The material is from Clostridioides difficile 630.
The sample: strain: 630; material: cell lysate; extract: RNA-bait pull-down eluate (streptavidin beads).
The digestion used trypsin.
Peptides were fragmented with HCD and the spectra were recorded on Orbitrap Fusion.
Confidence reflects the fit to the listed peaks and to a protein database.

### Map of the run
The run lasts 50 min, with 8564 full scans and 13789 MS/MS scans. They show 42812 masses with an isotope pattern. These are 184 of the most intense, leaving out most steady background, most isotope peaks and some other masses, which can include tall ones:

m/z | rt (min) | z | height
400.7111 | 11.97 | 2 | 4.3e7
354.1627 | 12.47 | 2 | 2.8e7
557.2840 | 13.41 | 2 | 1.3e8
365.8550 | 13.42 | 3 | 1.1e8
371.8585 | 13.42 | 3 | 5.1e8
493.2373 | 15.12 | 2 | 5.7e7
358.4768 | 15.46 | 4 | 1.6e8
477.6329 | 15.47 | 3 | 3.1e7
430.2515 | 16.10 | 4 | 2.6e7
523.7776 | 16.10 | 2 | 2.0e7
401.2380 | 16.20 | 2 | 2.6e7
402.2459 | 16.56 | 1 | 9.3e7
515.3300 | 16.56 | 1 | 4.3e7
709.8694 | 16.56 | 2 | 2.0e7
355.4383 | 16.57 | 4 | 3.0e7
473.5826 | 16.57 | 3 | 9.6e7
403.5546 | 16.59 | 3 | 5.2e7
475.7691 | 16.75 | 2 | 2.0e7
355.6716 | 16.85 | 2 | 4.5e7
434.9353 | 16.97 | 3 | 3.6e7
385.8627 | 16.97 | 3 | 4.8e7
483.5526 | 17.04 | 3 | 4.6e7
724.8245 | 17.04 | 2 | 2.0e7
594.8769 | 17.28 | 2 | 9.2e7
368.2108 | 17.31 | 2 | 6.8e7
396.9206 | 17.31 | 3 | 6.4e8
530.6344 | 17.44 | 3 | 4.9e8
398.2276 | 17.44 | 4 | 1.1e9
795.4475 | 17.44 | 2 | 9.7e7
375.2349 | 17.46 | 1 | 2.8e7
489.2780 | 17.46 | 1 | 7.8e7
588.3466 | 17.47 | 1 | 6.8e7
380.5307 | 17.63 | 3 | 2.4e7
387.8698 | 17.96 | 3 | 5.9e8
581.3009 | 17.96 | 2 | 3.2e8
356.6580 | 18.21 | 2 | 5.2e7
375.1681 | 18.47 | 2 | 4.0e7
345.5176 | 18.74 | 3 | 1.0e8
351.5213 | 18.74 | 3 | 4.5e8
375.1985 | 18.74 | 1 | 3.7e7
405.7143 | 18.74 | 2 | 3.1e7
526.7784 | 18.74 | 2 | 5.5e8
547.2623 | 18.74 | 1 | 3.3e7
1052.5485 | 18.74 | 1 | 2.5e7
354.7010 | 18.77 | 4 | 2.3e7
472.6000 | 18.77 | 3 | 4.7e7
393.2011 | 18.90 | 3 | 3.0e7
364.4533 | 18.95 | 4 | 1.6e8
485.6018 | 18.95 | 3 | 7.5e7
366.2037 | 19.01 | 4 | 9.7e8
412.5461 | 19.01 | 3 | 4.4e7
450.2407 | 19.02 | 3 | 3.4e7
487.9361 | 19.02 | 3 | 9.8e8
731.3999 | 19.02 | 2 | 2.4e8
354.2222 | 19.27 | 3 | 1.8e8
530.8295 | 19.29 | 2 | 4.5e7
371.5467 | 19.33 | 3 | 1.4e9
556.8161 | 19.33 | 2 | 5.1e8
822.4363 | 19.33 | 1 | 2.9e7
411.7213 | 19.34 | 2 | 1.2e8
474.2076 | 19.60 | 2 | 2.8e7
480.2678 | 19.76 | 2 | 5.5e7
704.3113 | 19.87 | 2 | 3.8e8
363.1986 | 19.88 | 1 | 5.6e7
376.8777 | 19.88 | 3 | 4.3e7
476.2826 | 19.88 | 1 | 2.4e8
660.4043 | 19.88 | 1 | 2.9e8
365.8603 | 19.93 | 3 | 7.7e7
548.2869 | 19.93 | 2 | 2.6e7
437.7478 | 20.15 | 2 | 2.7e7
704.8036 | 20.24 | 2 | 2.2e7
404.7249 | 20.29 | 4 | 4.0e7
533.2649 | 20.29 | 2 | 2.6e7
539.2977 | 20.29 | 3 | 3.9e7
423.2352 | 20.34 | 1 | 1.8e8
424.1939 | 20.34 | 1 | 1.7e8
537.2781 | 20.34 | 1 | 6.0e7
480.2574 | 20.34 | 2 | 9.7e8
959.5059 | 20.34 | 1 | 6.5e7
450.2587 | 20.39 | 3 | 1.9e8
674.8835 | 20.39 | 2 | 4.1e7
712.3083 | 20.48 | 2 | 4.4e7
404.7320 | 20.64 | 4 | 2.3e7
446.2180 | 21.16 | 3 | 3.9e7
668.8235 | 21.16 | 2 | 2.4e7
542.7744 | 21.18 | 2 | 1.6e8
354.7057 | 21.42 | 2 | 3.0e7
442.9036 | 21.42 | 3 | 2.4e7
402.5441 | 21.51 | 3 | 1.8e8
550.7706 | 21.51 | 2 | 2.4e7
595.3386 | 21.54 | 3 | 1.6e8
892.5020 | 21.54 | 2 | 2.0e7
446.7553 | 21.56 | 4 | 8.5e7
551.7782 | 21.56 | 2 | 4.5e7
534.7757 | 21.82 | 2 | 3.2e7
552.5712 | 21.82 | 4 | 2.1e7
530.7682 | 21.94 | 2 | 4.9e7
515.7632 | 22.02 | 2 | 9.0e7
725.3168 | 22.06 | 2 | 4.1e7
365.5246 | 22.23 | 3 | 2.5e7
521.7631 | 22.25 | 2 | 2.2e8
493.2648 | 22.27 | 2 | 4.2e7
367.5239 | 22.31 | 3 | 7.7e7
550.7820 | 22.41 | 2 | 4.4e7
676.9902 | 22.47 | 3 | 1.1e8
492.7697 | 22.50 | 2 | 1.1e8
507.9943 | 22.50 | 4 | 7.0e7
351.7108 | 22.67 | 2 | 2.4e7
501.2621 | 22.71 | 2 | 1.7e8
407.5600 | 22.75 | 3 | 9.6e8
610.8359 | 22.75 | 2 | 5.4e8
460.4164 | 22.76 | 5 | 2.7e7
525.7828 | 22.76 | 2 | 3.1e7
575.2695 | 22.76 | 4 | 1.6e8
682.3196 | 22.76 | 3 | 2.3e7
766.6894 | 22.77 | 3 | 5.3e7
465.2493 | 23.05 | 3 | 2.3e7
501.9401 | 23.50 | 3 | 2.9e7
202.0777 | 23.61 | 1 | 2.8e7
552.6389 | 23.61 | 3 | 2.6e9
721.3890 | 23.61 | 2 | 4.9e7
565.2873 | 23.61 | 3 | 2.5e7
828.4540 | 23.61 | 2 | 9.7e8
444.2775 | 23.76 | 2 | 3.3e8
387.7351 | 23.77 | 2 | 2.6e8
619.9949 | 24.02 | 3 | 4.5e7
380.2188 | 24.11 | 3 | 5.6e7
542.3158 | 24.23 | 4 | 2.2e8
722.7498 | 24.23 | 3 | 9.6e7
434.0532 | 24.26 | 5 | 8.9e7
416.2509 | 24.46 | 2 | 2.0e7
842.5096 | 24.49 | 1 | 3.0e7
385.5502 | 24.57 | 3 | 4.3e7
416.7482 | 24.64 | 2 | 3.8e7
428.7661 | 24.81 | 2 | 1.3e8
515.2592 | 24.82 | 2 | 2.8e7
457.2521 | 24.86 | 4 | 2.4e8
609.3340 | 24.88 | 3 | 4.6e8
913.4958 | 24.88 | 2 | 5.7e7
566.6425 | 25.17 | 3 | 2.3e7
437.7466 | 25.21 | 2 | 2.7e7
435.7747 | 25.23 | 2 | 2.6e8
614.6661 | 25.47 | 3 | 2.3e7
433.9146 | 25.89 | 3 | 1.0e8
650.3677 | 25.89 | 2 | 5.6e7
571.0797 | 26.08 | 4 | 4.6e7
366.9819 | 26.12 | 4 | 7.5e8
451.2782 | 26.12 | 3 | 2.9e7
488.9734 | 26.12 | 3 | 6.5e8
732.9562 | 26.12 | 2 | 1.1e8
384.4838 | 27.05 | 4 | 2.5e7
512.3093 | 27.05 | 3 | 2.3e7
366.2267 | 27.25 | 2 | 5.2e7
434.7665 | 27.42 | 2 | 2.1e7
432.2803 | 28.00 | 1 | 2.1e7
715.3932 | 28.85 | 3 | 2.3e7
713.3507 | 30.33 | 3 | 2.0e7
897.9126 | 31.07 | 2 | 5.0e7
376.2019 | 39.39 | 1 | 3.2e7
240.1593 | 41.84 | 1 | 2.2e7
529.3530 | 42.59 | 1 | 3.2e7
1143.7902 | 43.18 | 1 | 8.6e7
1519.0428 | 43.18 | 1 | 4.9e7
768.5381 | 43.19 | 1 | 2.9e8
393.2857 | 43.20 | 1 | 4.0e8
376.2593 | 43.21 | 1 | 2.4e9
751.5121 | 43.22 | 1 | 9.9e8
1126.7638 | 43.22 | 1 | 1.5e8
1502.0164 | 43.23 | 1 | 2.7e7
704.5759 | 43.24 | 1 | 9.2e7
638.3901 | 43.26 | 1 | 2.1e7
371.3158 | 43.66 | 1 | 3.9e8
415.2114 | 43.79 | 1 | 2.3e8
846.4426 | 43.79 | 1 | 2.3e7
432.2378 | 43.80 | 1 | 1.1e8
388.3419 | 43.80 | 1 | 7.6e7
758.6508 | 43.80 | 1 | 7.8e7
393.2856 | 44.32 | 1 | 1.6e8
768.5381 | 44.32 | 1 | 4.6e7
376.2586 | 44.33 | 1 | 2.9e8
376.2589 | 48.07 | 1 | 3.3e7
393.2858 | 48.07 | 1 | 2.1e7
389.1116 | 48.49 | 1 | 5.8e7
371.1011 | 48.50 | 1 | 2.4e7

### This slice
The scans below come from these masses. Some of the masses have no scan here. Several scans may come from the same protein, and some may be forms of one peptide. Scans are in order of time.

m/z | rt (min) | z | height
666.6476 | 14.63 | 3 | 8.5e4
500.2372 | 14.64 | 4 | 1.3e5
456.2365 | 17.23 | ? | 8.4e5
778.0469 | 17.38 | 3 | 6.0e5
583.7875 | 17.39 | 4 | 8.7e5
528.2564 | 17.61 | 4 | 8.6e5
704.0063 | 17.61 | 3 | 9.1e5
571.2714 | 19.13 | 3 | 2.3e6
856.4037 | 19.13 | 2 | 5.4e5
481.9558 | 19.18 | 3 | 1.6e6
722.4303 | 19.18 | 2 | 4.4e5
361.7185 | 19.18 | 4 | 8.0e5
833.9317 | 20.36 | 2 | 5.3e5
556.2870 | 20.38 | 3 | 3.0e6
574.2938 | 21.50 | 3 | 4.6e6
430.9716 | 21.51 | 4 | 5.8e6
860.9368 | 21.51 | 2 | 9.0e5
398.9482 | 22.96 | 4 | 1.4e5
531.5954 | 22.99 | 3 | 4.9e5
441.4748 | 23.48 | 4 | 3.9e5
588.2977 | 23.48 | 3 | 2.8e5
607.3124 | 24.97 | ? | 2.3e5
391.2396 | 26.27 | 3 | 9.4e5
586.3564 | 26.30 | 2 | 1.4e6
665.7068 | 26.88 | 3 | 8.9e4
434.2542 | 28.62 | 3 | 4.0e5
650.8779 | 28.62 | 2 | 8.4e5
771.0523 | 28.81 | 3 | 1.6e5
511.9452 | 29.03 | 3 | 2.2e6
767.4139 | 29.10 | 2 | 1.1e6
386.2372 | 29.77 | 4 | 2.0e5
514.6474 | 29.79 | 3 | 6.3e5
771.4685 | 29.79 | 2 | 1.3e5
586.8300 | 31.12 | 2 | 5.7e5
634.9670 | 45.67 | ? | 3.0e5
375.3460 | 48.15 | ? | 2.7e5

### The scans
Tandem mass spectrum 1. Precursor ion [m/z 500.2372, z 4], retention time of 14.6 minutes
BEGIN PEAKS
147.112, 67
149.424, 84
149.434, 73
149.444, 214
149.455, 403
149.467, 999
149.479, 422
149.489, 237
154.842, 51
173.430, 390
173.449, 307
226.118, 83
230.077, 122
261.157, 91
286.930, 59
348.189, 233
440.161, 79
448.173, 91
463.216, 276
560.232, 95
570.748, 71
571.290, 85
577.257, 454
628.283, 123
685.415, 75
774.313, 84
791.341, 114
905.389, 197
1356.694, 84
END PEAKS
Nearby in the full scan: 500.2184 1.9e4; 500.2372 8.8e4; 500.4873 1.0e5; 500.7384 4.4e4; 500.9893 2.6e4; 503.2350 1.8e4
Best candidate: NQRNDYNKTTSVNDSNK [0.99]
Marked peaks:
147.112,y1
261.157,y2
348.189,y3
463.216,y4
577.257,y5
628.283,b5
791.341,b6
905.389,b7
560.232,y5-NH3
774.313,b6-NH3

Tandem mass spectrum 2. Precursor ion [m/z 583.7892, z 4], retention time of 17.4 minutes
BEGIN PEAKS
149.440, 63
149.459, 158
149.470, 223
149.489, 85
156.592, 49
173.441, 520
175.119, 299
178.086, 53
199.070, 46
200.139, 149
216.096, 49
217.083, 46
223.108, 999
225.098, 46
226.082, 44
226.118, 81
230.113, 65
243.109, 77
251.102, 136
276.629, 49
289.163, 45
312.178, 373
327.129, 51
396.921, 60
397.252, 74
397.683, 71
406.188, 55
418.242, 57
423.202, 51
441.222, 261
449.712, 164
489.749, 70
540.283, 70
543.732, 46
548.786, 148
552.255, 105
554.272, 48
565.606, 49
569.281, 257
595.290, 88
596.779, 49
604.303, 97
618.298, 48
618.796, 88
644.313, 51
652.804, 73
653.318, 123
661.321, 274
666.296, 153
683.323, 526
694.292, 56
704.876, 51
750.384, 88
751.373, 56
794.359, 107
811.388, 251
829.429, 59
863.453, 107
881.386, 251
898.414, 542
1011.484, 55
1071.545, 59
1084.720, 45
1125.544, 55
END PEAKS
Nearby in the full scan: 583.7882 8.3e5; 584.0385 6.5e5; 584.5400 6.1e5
Best candidate: SYNKKEIDTQNISQNQEHR [0.99]
Marked peaks:
175.119,y1
312.178,y2
156.592,y2 2+
441.222,y3
569.281,y4
683.323,y5
811.388,y6
406.188,y6 2+
898.414,y7
449.712,y7 2+
1011.484,y8
1125.544,y9
251.102,b2
750.384,b6
863.453,b7
489.749,b8 2+
604.303,b10 2+
661.321,b11 2+
552.255,y4-NH3
276.629,y4-NH3 2+
666.296,y5-NH3
794.359,y6-NH3
397.683,y6-NH3 2+
881.386,y7-NH3
554.272,y9-H2O 2+
618.298,y10-H2O 2+
618.796,y10-NH3 2+
595.290,b10-H2O 2+
652.804,b11-NH3 2+
223.108,a2
199.070,int. DT-H2O
217.083,int. DT
230.113,int. TQ
243.109,int. QN

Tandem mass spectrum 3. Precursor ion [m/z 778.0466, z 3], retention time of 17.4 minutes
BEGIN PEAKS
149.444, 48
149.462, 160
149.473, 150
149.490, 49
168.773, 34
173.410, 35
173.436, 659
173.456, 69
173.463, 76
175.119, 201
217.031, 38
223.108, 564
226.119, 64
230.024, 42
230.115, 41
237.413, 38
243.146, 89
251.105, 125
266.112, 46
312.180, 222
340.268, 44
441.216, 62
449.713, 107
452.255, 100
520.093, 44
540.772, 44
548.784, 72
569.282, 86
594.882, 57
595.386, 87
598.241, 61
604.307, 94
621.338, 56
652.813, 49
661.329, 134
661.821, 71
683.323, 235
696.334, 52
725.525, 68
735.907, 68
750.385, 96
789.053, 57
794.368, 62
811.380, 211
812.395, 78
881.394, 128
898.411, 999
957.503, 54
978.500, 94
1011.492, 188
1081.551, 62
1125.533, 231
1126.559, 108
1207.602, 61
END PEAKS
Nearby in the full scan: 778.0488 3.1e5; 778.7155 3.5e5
Same neutral mass as scan 2, at another charge and at about the same time. The peaks in common include scan 2's y3, y4, y5, y6, y7, y7 2+, y8 and y9.
Best candidate: SYNKKEIDTQNISQNQEHR [0.99]
Marked peaks:
175.119,y1
312.180,y2
441.216,y3
569.282,y4
683.323,y5
811.380,y6
898.411,y7
449.713,y7 2+
1011.492,y8
1125.533,y9
251.105,b2
621.338,b5
750.385,b6
978.500,b8
1207.602,b10
604.307,b10 2+
661.329,b11 2+
794.368,y6-NH3
881.394,y7-NH3
652.813,b11-NH3 2+
223.108,a2
230.115,int. TQ
243.146,int. NK

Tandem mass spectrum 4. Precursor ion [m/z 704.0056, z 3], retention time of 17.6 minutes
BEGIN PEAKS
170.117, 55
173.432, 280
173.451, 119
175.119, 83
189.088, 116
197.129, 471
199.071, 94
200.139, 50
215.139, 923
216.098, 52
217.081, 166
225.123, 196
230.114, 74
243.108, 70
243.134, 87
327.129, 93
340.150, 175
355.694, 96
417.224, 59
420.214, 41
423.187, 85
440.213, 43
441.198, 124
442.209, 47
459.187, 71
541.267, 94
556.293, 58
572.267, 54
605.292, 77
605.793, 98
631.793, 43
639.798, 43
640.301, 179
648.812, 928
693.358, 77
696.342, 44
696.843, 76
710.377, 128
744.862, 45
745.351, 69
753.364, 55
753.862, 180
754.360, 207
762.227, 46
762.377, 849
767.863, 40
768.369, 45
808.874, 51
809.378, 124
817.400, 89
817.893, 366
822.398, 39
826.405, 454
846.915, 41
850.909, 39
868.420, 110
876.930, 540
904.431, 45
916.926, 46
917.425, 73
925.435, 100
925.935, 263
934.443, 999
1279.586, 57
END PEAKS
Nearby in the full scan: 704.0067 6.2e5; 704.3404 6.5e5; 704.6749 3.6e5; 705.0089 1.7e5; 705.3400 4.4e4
Best candidate: EIDTQNISQNQEHRNQR [0.99]
Marked peaks:
175.119,y1
417.224,y3
710.377,y5
355.694,y5 2+
420.214,y6 2+
541.267,y8 2+
605.292,y9 2+
648.812,y10 2+
762.377,y12 2+
826.405,y13 2+
876.930,y14 2+
934.443,y15 2+
243.134,b2
556.293,y4-NH3
693.358,y5-NH3
822.398,y6-NH3
1279.586,y10-NH3
640.301,y10-NH3 2+
696.342,y11-H2O 2+
696.843,y11-NH3 2+
753.364,y12-H2O 2+
753.862,y12-NH3 2+
817.400,y13-H2O 2+
817.893,y13-NH3 2+
868.420,y14-NH3 2+
925.435,y15-H2O 2+
925.935,y15-NH3 2+
225.123,b2-H2O
340.150,b3-H2O
441.198,b4-H2O
215.139,a2
189.088,int. DT-CO
199.071,int. DT-H2O
216.098,int. SQ
217.081,int. DT
230.114,int. TQ
243.108,int. QN
459.187,int. DTQN
605.793,y9 2+ isotope
754.360,y12-NH3 2+ isotope

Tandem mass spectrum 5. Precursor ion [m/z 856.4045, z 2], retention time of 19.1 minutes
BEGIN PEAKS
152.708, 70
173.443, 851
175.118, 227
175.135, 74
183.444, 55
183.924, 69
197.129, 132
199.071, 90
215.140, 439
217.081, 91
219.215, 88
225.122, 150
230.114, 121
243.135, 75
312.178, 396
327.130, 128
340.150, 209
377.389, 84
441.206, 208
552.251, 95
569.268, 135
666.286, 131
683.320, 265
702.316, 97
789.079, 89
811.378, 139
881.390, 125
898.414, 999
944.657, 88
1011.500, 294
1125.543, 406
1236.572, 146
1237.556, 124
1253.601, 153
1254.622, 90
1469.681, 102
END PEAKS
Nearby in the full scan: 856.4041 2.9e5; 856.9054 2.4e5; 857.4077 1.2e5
Relative to scan 4, this peptide measures about 398.20 Da lighter. The peaks in common include scan 4's b2 and y1. Moved by the same mass: scan 4's y5 to 312.178 (y2 here).
Best candidate: EIDTQNISQNQEHR [0.99]
Marked peaks:
175.118,y1
312.178,y2
683.320,y5
811.378,y6
898.414,y7
1011.500,y8
1125.543,y9
1253.601,y10
1469.681,y12
243.135,b2
552.251,y4-NH3
666.286,y5-NH3
881.390,y7-NH3
1236.572,y10-NH3
225.122,b2-H2O
340.150,b3-H2O
441.206,b4-H2O
215.140,a2
199.071,int. DT-H2O
217.081,int. DT
230.114,int. TQ

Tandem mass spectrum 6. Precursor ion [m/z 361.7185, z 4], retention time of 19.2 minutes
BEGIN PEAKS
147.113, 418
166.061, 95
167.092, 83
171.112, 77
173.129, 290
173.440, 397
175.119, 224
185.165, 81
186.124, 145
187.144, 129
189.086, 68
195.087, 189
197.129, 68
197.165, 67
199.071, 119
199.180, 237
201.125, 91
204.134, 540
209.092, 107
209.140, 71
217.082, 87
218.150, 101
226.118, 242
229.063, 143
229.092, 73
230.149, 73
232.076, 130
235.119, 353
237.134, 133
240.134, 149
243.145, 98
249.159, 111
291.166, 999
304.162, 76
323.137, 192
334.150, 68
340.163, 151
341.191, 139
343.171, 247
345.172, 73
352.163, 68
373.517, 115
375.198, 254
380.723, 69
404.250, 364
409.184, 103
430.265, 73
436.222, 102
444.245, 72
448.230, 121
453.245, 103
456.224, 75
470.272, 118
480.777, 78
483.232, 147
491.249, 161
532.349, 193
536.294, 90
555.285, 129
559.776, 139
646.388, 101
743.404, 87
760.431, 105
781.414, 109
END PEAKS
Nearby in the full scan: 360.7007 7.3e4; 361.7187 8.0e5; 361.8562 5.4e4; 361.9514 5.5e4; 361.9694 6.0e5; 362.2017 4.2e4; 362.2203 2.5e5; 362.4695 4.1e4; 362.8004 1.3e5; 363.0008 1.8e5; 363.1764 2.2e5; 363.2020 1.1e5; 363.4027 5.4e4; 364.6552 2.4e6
Best candidate: IIKESLNNKISGK [0.99]
Marked peaks:
147.113,y1
204.134,y2
291.166,y3
404.250,y4
532.349,y5
646.388,y6
760.431,y7
380.723,y7 2+
480.777,y9 2+
186.124,y2-H2O
743.404,y7-NH3
536.294,y10-H2O 2+
199.180,a2
470.272,int. LNNK

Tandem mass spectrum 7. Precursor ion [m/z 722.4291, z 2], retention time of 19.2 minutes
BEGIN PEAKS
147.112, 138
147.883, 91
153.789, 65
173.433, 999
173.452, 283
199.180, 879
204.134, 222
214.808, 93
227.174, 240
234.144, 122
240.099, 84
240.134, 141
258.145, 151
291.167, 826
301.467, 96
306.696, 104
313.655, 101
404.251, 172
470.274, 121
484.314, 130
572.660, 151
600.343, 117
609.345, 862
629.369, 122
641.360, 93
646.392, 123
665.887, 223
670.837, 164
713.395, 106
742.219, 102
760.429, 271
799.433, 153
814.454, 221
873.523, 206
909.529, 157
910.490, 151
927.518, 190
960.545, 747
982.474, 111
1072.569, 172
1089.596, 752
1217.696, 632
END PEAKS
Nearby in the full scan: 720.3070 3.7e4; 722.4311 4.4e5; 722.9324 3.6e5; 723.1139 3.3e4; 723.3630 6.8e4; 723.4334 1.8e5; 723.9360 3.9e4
Same neutral mass as scan 6, in a different charge state and at about the same time. The peaks in common include scan 6's y1, y2, y3, y4, y6 and y7.
Best candidate: IIKESLNNKISGK [0.99]
Marked peaks:
147.112,y1
204.134,y2
291.167,y3
404.251,y4
646.392,y6
760.429,y7
873.523,y8
960.545,y9
1089.596,y10
1217.696,y11
609.345,y11 2+
665.887,y12 2+
227.174,b2
484.314,b4
629.369,y6-NH3
1072.569,y10-NH3
600.343,y11-H2O 2+
199.180,a2
240.134,int. KE-H2O
258.145,int. KE
470.274,int. LNNK

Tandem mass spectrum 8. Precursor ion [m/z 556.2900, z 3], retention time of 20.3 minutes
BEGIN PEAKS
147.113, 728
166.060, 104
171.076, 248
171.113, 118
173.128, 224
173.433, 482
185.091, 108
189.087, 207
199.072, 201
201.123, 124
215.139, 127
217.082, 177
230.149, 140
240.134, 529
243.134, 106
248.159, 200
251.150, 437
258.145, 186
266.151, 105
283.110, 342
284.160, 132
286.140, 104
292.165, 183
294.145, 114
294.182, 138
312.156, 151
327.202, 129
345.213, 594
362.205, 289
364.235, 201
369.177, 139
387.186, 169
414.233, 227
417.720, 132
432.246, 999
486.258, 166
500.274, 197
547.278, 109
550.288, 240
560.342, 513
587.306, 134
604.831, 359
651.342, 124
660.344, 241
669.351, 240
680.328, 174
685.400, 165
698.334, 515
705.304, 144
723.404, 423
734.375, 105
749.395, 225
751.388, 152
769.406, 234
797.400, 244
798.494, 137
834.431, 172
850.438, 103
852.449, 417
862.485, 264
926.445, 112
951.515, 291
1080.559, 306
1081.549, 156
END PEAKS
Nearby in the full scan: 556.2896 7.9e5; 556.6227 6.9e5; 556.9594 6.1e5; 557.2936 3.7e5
Best candidate: ESIEKEVEYKSPTK [0.99]
Marked peaks:
147.113,y1
248.159,y2
345.213,y3
432.246,y4
560.342,y5
723.404,y6
362.205,y6 2+
852.449,y7
951.515,y8
1080.559,y9
604.831,y10 2+
669.351,y11 2+
769.406,y13 2+
217.082,b2
587.306,b5
230.149,y2-H2O
327.202,y3-H2O
414.233,y4-H2O
834.431,y7-H2O
417.720,y7-H2O 2+
660.344,y11-H2O 2+
199.072,b2-H2O
312.156,b3-H2O
698.334,b6-H2O
797.400,b7-H2O
926.445,b8-H2O
189.087,a2
550.288,precursor-H2O 3+
173.128,int. SI-CO
185.091,int. SP
201.123,int. SI
215.139,int. IE-CO
240.134,int. EK-H2O
243.134,int. IE
258.145,int. EK
286.140,int. SPT
292.165,int. YK
369.177,int. EKE-H2O
387.186,int. EKE
486.258,int. EKEV
500.274,int. IEKE

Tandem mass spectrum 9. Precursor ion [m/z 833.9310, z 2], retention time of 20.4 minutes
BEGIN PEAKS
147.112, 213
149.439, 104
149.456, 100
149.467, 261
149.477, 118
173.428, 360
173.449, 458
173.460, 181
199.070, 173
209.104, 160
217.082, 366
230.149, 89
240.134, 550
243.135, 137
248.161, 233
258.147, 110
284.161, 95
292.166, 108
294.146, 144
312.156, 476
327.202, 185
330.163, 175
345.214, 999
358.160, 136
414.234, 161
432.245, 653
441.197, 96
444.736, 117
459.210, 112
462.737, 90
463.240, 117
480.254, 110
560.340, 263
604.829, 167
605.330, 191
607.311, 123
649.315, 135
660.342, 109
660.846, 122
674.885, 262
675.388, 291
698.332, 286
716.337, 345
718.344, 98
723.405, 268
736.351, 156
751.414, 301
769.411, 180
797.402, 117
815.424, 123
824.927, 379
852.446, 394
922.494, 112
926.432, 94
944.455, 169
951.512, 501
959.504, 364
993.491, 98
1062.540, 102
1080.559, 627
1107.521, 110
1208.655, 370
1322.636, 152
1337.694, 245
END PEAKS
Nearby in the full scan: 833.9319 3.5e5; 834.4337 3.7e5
The same neutral mass as scan 8, at another charge and at about the same time. Recurring here: scan 8's y4, y5, y6, y7, y8, y9, y10 2+ and y13 2+.
Best candidate: ESIEKEVEYKSPTK [0.99]
Marked peaks:
147.112,y1
248.161,y2
345.214,y3
432.245,y4
560.340,y5
723.405,y6
852.446,y7
951.512,y8
1080.559,y9
1208.655,y10
604.829,y10 2+
1337.694,y11
769.411,y13 2+
217.082,b2
330.163,b3
459.210,b4
716.337,b6
815.424,b7
944.455,b8
1107.521,b9
1322.636,b11
230.149,y2-H2O
327.202,y3-H2O
414.234,y4-H2O
1062.540,y9-H2O
660.342,y11-H2O 2+
660.846,y11-NH3 2+
199.070,b2-H2O
312.156,b3-H2O
441.197,b4-H2O
698.332,b6-H2O
797.402,b7-H2O
824.927,precursor-H2O 2+
243.135,int. IE
292.166,int. YK
358.160,int. EVE
605.330,y10 2+ isotope

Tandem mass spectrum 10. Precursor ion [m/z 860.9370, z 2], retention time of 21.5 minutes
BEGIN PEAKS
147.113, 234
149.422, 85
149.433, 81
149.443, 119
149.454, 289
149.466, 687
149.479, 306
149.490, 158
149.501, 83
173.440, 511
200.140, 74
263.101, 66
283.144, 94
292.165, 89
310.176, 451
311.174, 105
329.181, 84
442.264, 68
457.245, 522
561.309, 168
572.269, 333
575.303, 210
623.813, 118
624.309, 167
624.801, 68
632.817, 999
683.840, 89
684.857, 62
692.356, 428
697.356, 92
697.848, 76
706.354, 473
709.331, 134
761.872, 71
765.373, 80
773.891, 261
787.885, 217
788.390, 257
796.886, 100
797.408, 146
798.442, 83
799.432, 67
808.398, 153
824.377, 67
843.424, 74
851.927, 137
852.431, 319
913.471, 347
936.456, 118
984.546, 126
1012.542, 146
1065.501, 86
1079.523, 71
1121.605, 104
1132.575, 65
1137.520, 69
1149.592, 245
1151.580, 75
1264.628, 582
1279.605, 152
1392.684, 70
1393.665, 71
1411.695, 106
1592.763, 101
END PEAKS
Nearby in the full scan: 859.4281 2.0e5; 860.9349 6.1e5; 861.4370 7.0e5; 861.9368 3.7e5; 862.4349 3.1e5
Best candidate: KAELAERDVHDFYK [0.99]
Marked peaks:
147.113,y1
310.176,y2
457.245,y3
572.269,y4
709.331,y5
808.398,y6
1079.523,y8
1279.605,y10
1392.684,y11
1592.763,y13
796.886,y13 2+
200.140,b2
329.181,b3
442.264,b4
798.442,b7
913.471,b8
1012.542,b9
1149.592,b10
575.303,b10 2+
1264.628,b11
632.817,b11 2+
1411.695,b12
706.354,b12 2+
787.885,b13 2+
292.165,y2-H2O
311.174,b3-H2O
1132.575,b10-NH3
623.813,b11-H2O 2+
624.309,b11-NH3 2+
1393.665,b12-H2O
984.546,a9
1121.605,a10
851.927,precursor-H2O 2+
852.431,precursor-NH3 2+
263.101,int. DF
788.390,b13 2+ isotope

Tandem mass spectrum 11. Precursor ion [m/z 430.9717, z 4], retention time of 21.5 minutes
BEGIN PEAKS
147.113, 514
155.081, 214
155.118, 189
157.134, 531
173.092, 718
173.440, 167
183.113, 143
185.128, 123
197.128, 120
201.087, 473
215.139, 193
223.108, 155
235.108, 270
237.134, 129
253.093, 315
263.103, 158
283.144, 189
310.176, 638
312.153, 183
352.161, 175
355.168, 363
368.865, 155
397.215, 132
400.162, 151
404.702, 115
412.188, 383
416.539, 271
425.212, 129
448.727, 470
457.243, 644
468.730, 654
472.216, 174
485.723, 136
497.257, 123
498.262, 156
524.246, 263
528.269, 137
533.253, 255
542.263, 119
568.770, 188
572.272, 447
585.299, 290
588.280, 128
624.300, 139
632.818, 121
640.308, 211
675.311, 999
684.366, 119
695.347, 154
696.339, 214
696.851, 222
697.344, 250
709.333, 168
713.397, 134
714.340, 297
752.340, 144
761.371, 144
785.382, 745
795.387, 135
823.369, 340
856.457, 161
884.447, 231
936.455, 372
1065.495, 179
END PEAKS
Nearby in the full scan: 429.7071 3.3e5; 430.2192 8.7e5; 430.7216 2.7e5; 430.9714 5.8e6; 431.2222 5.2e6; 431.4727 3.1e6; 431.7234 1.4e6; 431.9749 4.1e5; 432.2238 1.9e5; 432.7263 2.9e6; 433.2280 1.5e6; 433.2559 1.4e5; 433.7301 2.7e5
Same neutral mass as scan 10, at another charge and at about the same time. The peaks in common include that scan's b11 2+, y1, y2, y3, y4 and y5.
Best candidate: KAELAERDVHDFYK [0.99]
Marked peaks:
147.113,y1
310.176,y2
457.243,y3
572.272,y4
709.333,y5
355.168,y5 2+
404.702,y6 2+
640.308,y10 2+
696.851,y11 2+
761.371,y12 2+
632.818,b11 2+
183.113,b2-NH3
312.153,b3-NH3
448.727,b8-NH3 2+
498.262,b9-NH3 2+
624.300,b11-NH3 2+
697.344,b12-H2O 2+
352.161,int. DVH
400.162,int. HDF
472.216,int. AERD

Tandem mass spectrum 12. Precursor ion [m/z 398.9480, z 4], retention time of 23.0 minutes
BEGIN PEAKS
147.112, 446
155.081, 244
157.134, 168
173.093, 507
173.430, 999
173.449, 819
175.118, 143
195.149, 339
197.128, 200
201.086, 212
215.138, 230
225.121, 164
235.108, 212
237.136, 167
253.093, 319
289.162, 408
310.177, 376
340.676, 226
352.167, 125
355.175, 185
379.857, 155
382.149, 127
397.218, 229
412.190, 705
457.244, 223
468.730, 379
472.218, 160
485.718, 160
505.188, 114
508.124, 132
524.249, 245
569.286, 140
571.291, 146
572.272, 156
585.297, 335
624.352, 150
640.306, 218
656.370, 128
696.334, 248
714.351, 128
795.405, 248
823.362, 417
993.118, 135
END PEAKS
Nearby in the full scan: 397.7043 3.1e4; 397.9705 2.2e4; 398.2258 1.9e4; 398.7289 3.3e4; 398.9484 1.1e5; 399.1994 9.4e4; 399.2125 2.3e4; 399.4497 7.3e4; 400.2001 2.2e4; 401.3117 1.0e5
Relative to scan 11, this peptide measures about 128.09 Da lighter. Shared peaks include scan 11's y1, y2, y3, y4, y5 2+ and y10 2+.
Best candidate: AELAERDVHDFYK [0.98]
Marked peaks:
147.112,y1
310.177,y2
457.244,y3
572.272,y4
355.175,y5 2+
640.306,y10 2+
201.086,b2
173.093,a2
472.218,int. AERD

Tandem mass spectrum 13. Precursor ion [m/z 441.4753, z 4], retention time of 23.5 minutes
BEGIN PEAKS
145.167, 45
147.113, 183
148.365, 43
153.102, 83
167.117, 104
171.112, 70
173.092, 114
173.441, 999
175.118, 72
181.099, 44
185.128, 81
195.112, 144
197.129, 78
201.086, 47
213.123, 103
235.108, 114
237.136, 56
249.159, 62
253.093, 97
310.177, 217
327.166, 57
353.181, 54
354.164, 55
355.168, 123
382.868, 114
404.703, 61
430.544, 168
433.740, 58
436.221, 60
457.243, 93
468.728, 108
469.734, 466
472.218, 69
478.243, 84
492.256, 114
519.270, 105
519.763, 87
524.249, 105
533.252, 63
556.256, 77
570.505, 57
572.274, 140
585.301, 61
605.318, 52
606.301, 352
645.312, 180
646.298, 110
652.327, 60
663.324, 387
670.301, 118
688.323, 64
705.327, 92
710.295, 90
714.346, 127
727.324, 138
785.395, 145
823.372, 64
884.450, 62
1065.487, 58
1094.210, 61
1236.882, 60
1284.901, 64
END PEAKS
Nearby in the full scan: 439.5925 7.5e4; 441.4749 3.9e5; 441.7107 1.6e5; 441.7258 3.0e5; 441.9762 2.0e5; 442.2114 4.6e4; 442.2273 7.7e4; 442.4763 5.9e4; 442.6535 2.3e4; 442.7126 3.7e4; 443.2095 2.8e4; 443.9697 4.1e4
Against scan 10, the neutral mass is about 42.01 Da heavier. The peaks in common include that scan's y1, y2, y3 and y4.
Best candidate: [Acetyl]-KAELAERDVHDFYK [0.90]
Marked peaks:
147.113,y1
310.177,y2
457.243,y3
572.274,y4
355.168,y5 2+
404.703,y6 2+
171.112,b1
478.243,b8 2+
436.221,b11 3+
688.323,y11-NH3 2+
353.181,b3-H2O
354.164,b3-NH3
469.734,b8-NH3 2+
519.270,b9-NH3 2+
645.312,b11-NH3 2+

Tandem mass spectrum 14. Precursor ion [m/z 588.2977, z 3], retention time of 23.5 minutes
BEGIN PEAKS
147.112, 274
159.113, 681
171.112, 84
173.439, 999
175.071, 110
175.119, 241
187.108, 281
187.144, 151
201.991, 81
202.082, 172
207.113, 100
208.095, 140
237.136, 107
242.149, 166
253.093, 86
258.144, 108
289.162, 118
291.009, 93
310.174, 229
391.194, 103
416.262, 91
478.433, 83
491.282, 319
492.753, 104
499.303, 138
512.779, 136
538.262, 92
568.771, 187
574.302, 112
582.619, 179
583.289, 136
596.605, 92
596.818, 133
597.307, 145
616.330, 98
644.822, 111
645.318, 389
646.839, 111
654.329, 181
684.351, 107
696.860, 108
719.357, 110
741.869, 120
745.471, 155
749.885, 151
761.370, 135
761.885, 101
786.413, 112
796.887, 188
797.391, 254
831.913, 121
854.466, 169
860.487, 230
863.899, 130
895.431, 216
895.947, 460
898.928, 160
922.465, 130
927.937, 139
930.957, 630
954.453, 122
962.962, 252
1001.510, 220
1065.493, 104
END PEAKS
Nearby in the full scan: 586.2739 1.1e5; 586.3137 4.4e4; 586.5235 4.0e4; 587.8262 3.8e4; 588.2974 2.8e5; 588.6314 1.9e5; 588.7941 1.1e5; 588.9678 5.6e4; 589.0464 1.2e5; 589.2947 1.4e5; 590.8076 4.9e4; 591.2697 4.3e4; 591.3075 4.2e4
Best candidate: [Acetyl]-KAELAERDVHDFYK [0.40]
Marked peaks:
147.112,y1
310.174,y2
696.860,y11 2+
761.370,y12 2+
796.887,y13 2+
171.112,b1
242.149,b2
684.351,b6
644.822,b11-H2O 2+
645.318,b11-NH3 2+
582.619,precursor-NH3 3+
797.391,y13 2+ isotope

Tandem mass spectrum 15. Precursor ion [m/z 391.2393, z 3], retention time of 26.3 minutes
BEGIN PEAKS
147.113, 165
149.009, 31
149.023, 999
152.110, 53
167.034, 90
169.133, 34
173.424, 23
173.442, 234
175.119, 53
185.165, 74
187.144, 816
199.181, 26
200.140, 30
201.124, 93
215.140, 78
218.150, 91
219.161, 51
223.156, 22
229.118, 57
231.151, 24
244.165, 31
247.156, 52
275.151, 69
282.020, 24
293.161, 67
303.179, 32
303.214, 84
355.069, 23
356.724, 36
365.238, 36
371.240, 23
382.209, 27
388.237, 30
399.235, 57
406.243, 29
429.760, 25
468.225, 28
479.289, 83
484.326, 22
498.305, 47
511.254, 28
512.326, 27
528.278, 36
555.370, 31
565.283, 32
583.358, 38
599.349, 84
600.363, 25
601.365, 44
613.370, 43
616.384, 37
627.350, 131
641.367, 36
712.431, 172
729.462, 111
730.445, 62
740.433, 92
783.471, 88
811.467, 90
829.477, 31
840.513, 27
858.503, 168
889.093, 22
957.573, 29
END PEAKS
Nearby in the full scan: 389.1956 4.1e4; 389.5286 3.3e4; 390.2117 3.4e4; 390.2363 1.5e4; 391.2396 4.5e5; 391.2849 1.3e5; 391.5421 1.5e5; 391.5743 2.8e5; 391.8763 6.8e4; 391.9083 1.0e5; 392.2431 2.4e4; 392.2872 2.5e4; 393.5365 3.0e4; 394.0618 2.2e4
Best candidate: TLVELREIAK [0.99]
Marked peaks:
147.113,y1
218.150,y2
616.384,y5
729.462,y6
365.238,y6 2+
858.503,y7
429.760,y7 2+
957.573,y8
479.289,y8 2+
215.140,b2
712.431,b6
356.724,b6 2+
200.140,y2-H2O
201.124,y2-NH3
599.349,y5-NH3
187.144,a2
399.235,int. ELR
498.305,int. VELR
528.278,int. ELRE

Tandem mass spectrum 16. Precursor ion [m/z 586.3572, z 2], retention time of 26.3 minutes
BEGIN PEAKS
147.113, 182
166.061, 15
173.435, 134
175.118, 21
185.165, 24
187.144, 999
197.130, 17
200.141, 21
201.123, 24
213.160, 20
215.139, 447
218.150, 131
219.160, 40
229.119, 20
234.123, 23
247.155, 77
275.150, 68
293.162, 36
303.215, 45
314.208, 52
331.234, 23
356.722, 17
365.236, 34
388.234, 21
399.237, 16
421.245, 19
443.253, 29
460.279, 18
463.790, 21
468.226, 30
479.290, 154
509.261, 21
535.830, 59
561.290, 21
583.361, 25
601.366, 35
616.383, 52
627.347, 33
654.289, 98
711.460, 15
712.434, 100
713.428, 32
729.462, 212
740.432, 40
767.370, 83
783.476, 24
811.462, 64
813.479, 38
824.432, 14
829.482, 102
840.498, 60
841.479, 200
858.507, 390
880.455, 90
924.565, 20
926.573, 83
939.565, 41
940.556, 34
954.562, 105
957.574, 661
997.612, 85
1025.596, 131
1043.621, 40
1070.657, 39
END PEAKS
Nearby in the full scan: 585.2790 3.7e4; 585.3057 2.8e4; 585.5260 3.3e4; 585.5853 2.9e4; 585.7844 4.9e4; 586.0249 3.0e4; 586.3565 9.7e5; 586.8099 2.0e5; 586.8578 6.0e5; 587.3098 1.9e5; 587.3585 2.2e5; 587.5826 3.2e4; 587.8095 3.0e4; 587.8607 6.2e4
Same neutral mass as scan 15, in a different charge state and at about the same time. Shared peaks include scan 15's y1, y2, y5, y6, y6 2+, y7, y8 and y8 2+.
Best candidate: TLVELREIAK [0.99]
Marked peaks:
147.113,y1
218.150,y2
331.234,y3
460.279,y4
616.383,y5
729.462,y6
365.236,y6 2+
858.507,y7
957.574,y8
479.290,y8 2+
1070.657,y9
535.830,y9 2+
215.139,b2
314.208,b3
443.253,b4
712.434,b6
356.722,b6 2+
841.479,b7
421.245,b7 2+
954.562,b8
1025.596,b9
200.141,y2-H2O
201.123,y2-NH3
711.460,y6-H2O
840.498,y7-H2O
939.565,y8-H2O
940.556,y8-NH3
197.130,b2-H2O
187.144,a2
813.479,a7
926.573,a8
997.612,a9
185.165,int. LV-CO
213.160,int. LV
229.119,int. VE
399.237,int. ELR

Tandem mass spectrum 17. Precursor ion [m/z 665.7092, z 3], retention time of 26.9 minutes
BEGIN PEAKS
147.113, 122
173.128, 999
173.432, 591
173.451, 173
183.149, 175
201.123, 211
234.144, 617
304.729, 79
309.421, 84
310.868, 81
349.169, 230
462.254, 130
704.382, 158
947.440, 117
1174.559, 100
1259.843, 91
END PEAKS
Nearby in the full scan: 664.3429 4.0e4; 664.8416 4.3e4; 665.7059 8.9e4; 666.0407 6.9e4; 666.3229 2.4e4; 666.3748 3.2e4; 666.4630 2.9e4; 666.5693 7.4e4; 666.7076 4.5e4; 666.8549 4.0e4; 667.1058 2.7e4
Best candidate: SITTYKKNELIEIIN[Deamidated]SK [0.90]
Marked peaks:
147.113,y1
234.144,y2
349.169,y3
462.254,y4
704.382,y6
201.123,b2
173.128,a2

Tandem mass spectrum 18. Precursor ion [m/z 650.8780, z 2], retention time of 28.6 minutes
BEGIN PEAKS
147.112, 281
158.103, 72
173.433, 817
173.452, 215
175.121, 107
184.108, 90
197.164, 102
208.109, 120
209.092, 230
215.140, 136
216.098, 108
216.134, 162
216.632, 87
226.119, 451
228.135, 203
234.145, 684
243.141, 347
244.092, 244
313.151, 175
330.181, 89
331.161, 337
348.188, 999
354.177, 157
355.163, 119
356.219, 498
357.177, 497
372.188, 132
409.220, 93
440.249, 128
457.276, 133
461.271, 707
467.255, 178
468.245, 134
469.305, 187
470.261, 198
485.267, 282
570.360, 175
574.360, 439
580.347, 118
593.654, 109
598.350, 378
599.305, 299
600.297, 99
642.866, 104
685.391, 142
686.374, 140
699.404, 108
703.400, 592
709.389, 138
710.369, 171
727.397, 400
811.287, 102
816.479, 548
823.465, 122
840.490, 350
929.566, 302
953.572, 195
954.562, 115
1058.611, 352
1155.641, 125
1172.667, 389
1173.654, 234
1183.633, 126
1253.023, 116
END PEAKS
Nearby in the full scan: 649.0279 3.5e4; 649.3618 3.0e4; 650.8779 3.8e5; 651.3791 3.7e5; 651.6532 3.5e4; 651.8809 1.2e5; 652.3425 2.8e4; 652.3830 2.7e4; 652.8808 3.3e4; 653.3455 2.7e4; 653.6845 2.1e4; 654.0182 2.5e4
Best candidate: KNELIEIINSK [0.99]
Marked peaks:
147.112,y1
234.145,y2
348.188,y3
461.271,y4
574.360,y5
703.400,y6
816.479,y7
929.566,y8
1058.611,y9
1172.667,y10
243.141,b2
372.188,b3
485.267,b4
598.350,b5
727.397,b6
840.490,b7
953.572,b8
216.134,y2-H2O
330.181,y3-H2O
331.161,y3-NH3
685.391,y6-H2O
686.374,y6-NH3
1155.641,y10-NH3
226.119,b2-NH3
354.177,b3-H2O
355.163,b3-NH3
467.255,b4-H2O
468.245,b4-NH3
580.347,b5-H2O
709.389,b6-H2O
710.369,b6-NH3
823.465,b7-NH3
457.276,a4
570.360,a5
699.404,a6
216.098,int. NE-CO
228.135,int. IN
244.092,int. NE
356.219,int. ELI
357.177,int. NEL
469.305,int. LIEI
470.261,int. NELI

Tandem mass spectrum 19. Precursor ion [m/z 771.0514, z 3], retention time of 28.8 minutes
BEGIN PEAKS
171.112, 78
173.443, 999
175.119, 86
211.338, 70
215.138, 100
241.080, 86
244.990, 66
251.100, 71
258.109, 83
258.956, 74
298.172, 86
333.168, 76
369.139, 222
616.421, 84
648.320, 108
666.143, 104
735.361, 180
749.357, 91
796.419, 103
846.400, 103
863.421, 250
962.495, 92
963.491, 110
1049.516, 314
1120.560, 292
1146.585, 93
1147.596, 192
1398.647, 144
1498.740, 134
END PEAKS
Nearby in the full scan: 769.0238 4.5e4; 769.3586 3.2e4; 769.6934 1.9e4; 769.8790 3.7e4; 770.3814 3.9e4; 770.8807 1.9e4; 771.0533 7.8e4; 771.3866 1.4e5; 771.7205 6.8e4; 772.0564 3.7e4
Best candidate: QEQLTTIVDYASVQSSEKER [0.99]
Marked peaks:
175.119,y1
648.320,y5
735.361,y6
863.421,y7
962.495,y8
1049.516,y9
1120.560,y10
1398.647,y12
749.357,y13 2+
963.491,y17 2+
258.109,b2
846.400,y7-NH3
241.080,b2-NH3
369.139,b3-NH3
796.419,b7-H2O
215.138,int. LT

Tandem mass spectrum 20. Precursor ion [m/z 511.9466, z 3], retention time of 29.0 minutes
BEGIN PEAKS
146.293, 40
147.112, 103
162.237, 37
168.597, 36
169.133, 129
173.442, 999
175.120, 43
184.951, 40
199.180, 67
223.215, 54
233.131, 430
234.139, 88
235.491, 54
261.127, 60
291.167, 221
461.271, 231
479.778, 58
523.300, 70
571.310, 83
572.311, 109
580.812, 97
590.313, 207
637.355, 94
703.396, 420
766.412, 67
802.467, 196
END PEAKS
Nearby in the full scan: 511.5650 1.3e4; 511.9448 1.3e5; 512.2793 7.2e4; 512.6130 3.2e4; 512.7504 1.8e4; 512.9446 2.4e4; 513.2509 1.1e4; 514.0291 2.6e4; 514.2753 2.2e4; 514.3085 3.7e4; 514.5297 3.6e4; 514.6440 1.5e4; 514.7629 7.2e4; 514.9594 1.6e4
Best candidate: M[Oxidation]ILDDKVLEGLGSK [0.99]
Marked peaks:
147.112,y1
291.167,y3
461.271,y5
590.313,y6
703.396,y7
802.467,y8
523.300,y10 2+
580.812,y11 2+
637.355,y12 2+
261.127,b2
572.311,y6-H2O
233.131,a2

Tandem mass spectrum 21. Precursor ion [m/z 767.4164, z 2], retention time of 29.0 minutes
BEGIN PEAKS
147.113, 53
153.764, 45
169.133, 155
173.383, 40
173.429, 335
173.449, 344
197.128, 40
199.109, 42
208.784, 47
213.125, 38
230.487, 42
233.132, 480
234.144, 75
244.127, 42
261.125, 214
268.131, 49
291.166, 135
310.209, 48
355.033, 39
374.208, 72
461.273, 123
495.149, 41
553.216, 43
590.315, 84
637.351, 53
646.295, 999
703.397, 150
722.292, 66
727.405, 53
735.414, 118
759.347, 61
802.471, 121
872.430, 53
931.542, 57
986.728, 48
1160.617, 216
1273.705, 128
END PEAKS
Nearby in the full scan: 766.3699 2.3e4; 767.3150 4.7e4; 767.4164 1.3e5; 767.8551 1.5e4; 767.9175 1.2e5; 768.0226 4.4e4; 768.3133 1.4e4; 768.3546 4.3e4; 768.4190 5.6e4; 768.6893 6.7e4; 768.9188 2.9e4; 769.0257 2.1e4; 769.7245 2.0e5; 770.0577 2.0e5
Same neutral mass as scan 20, in a different charge state and at about the same time. Shared peaks include scan 20's b2, y1, y3, y5, y6, y7, y8 and y12 2+.
Best candidate: M[Oxidation]ILDDKVLEGLGSK [0.99]
Marked peaks:
147.113,y1
234.144,y2
291.166,y3
461.273,y5
590.315,y6
703.397,y7
802.471,y8
1160.617,y11
1273.705,y12
637.351,y12 2+
261.125,b2
374.208,b3
197.128,b2-CH4SO
233.132,a2
735.414,precursor-CH4SO 2+
244.127,int. DK

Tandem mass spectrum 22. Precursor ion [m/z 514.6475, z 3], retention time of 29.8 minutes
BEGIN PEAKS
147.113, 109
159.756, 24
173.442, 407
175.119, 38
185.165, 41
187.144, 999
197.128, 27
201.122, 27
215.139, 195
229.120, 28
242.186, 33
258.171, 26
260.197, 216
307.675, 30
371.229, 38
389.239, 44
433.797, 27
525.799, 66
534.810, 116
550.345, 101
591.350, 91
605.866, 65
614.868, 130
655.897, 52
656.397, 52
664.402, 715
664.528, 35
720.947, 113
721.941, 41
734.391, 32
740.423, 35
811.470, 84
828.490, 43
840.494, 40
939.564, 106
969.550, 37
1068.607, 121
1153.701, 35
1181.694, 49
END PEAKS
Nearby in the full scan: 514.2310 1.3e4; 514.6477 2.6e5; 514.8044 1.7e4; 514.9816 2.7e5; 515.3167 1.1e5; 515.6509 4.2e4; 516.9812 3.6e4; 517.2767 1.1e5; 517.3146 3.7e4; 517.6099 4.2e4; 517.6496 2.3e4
Compared with scan 16, this peptide measures about 370.22 Da heavier. The peaks in common include scan 16's b2 and y1. Shifted by that mass, divided by the ion's charge: that scan's y6 2+ to 550.345 (y9 2+ here), y8 2+ to 664.402 (y11 2+ here), y9 2+ to 720.947 (y12 2+ here).
Best candidate: TLVELREIAKELK [0.98]
Marked peaks:
147.113,y1
260.197,y2
389.239,y3
550.345,y9 2+
614.868,y10 2+
664.402,y11 2+
720.947,y12 2+
215.139,b2
1153.701,b10
242.186,y2-H2O
371.229,y3-H2O
605.866,y10-H2O 2+
197.128,b2-H2O
187.144,a2
201.122,int. VE-CO
229.120,int. VE

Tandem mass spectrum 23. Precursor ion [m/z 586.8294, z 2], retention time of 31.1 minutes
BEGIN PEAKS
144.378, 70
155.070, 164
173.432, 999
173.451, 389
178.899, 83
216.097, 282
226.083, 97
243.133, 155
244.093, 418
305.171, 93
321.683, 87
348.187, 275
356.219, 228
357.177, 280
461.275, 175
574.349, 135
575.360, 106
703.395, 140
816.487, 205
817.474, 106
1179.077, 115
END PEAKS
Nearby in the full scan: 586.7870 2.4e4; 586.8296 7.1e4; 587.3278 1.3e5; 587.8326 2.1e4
Relative to scan 18, the neutral mass is about 128.10 Da lighter. Shared peaks include scan 18's y3, y4, y5, y6 and y7. Moved by the same mass: scan 18's b3 to 244.093 (b2 here), b4 to 357.177 (b3 here).
Best candidate: NELIEIINSK [0.99]
Marked peaks:
348.187,y3
461.275,y4
574.349,y5
703.395,y6
816.487,y7
244.093,b2
357.177,b3
226.083,b2-H2O
216.097,a2
243.133,int. EL
356.219,int. ELI

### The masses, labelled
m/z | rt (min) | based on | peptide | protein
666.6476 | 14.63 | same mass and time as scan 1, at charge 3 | NQRNDYNKTTSVNDSNK | rho
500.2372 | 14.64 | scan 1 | NQRNDYNKTTSVNDSNK | rho
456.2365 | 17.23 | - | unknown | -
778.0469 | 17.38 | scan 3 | SYNKKEIDTQNISQNQEHR | rho
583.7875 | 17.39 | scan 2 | SYNKKEIDTQNISQNQEHR | rho
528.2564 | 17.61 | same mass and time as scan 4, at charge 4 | EIDTQNISQNQEHRNQR | rho
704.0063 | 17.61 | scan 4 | EIDTQNISQNQEHRNQR | rho
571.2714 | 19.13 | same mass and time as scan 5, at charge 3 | EIDTQNISQNQEHR | rho
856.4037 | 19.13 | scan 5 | EIDTQNISQNQEHR | rho
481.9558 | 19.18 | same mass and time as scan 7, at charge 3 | IIKESLNNKISGK | rnr
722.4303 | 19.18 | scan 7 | IIKESLNNKISGK | rnr
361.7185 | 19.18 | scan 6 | IIKESLNNKISGK | rnr
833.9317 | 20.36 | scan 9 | ESIEKEVEYKSPTK | rho
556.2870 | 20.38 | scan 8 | ESIEKEVEYKSPTK | rho
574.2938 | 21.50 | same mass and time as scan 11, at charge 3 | KAELAERDVHDFYK | rnr
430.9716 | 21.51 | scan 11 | KAELAERDVHDFYK | rnr
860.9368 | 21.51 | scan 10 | KAELAERDVHDFYK | rnr
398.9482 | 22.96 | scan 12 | AELAERDVHDFYK | rnr
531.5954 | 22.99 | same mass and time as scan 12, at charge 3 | AELAERDVHDFYK | rnr
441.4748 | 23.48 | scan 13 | [Acetyl]-KAELAERDVHDFYK | rnr
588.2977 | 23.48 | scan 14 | [Acetyl]-KAELAERDVHDFYK (only a guess) | rnr, if the peptide is right
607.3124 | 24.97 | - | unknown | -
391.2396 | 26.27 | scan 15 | TLVELREIAK | rho
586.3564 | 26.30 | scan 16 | TLVELREIAK | rho
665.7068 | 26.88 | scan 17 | SITTYKKNELIEIIN[Deamidated]SK | rho
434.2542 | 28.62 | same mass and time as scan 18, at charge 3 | KNELIEIINSK | rho
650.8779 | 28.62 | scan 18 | KNELIEIINSK | rho
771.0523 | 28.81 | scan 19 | QEQLTTIVDYASVQSSEKER | rnr
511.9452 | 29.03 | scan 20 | M[Oxidation]ILDDKVLEGLGSK | rho
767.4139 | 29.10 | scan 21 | M[Oxidation]ILDDKVLEGLGSK | rho
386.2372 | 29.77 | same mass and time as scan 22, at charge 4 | TLVELREIAKELK | rho
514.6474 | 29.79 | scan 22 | TLVELREIAKELK | rho
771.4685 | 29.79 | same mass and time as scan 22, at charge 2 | TLVELREIAKELK | rho
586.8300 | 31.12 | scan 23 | NELIEIINSK | rho
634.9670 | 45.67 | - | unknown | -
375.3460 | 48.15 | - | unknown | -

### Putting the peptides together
- Scans 1, 2, 3, 4, 5, 8, 9, 15, 16, 17, 18, 20, 21, 22 and 23: 11 peptides of Transcription termination factor Rho (rho, Q180Y6). These scans cover residues 1-27, 30-46 and 78-127 of its 529 residues.
- Scans 6, 7, 10, 11, 12, 13 and 19: 4 peptides of Ribonuclease R (rnr, Q185A2). These scans cover residues 570-582 and 584-617 of its 711 residues. Scan 14 may belong here too.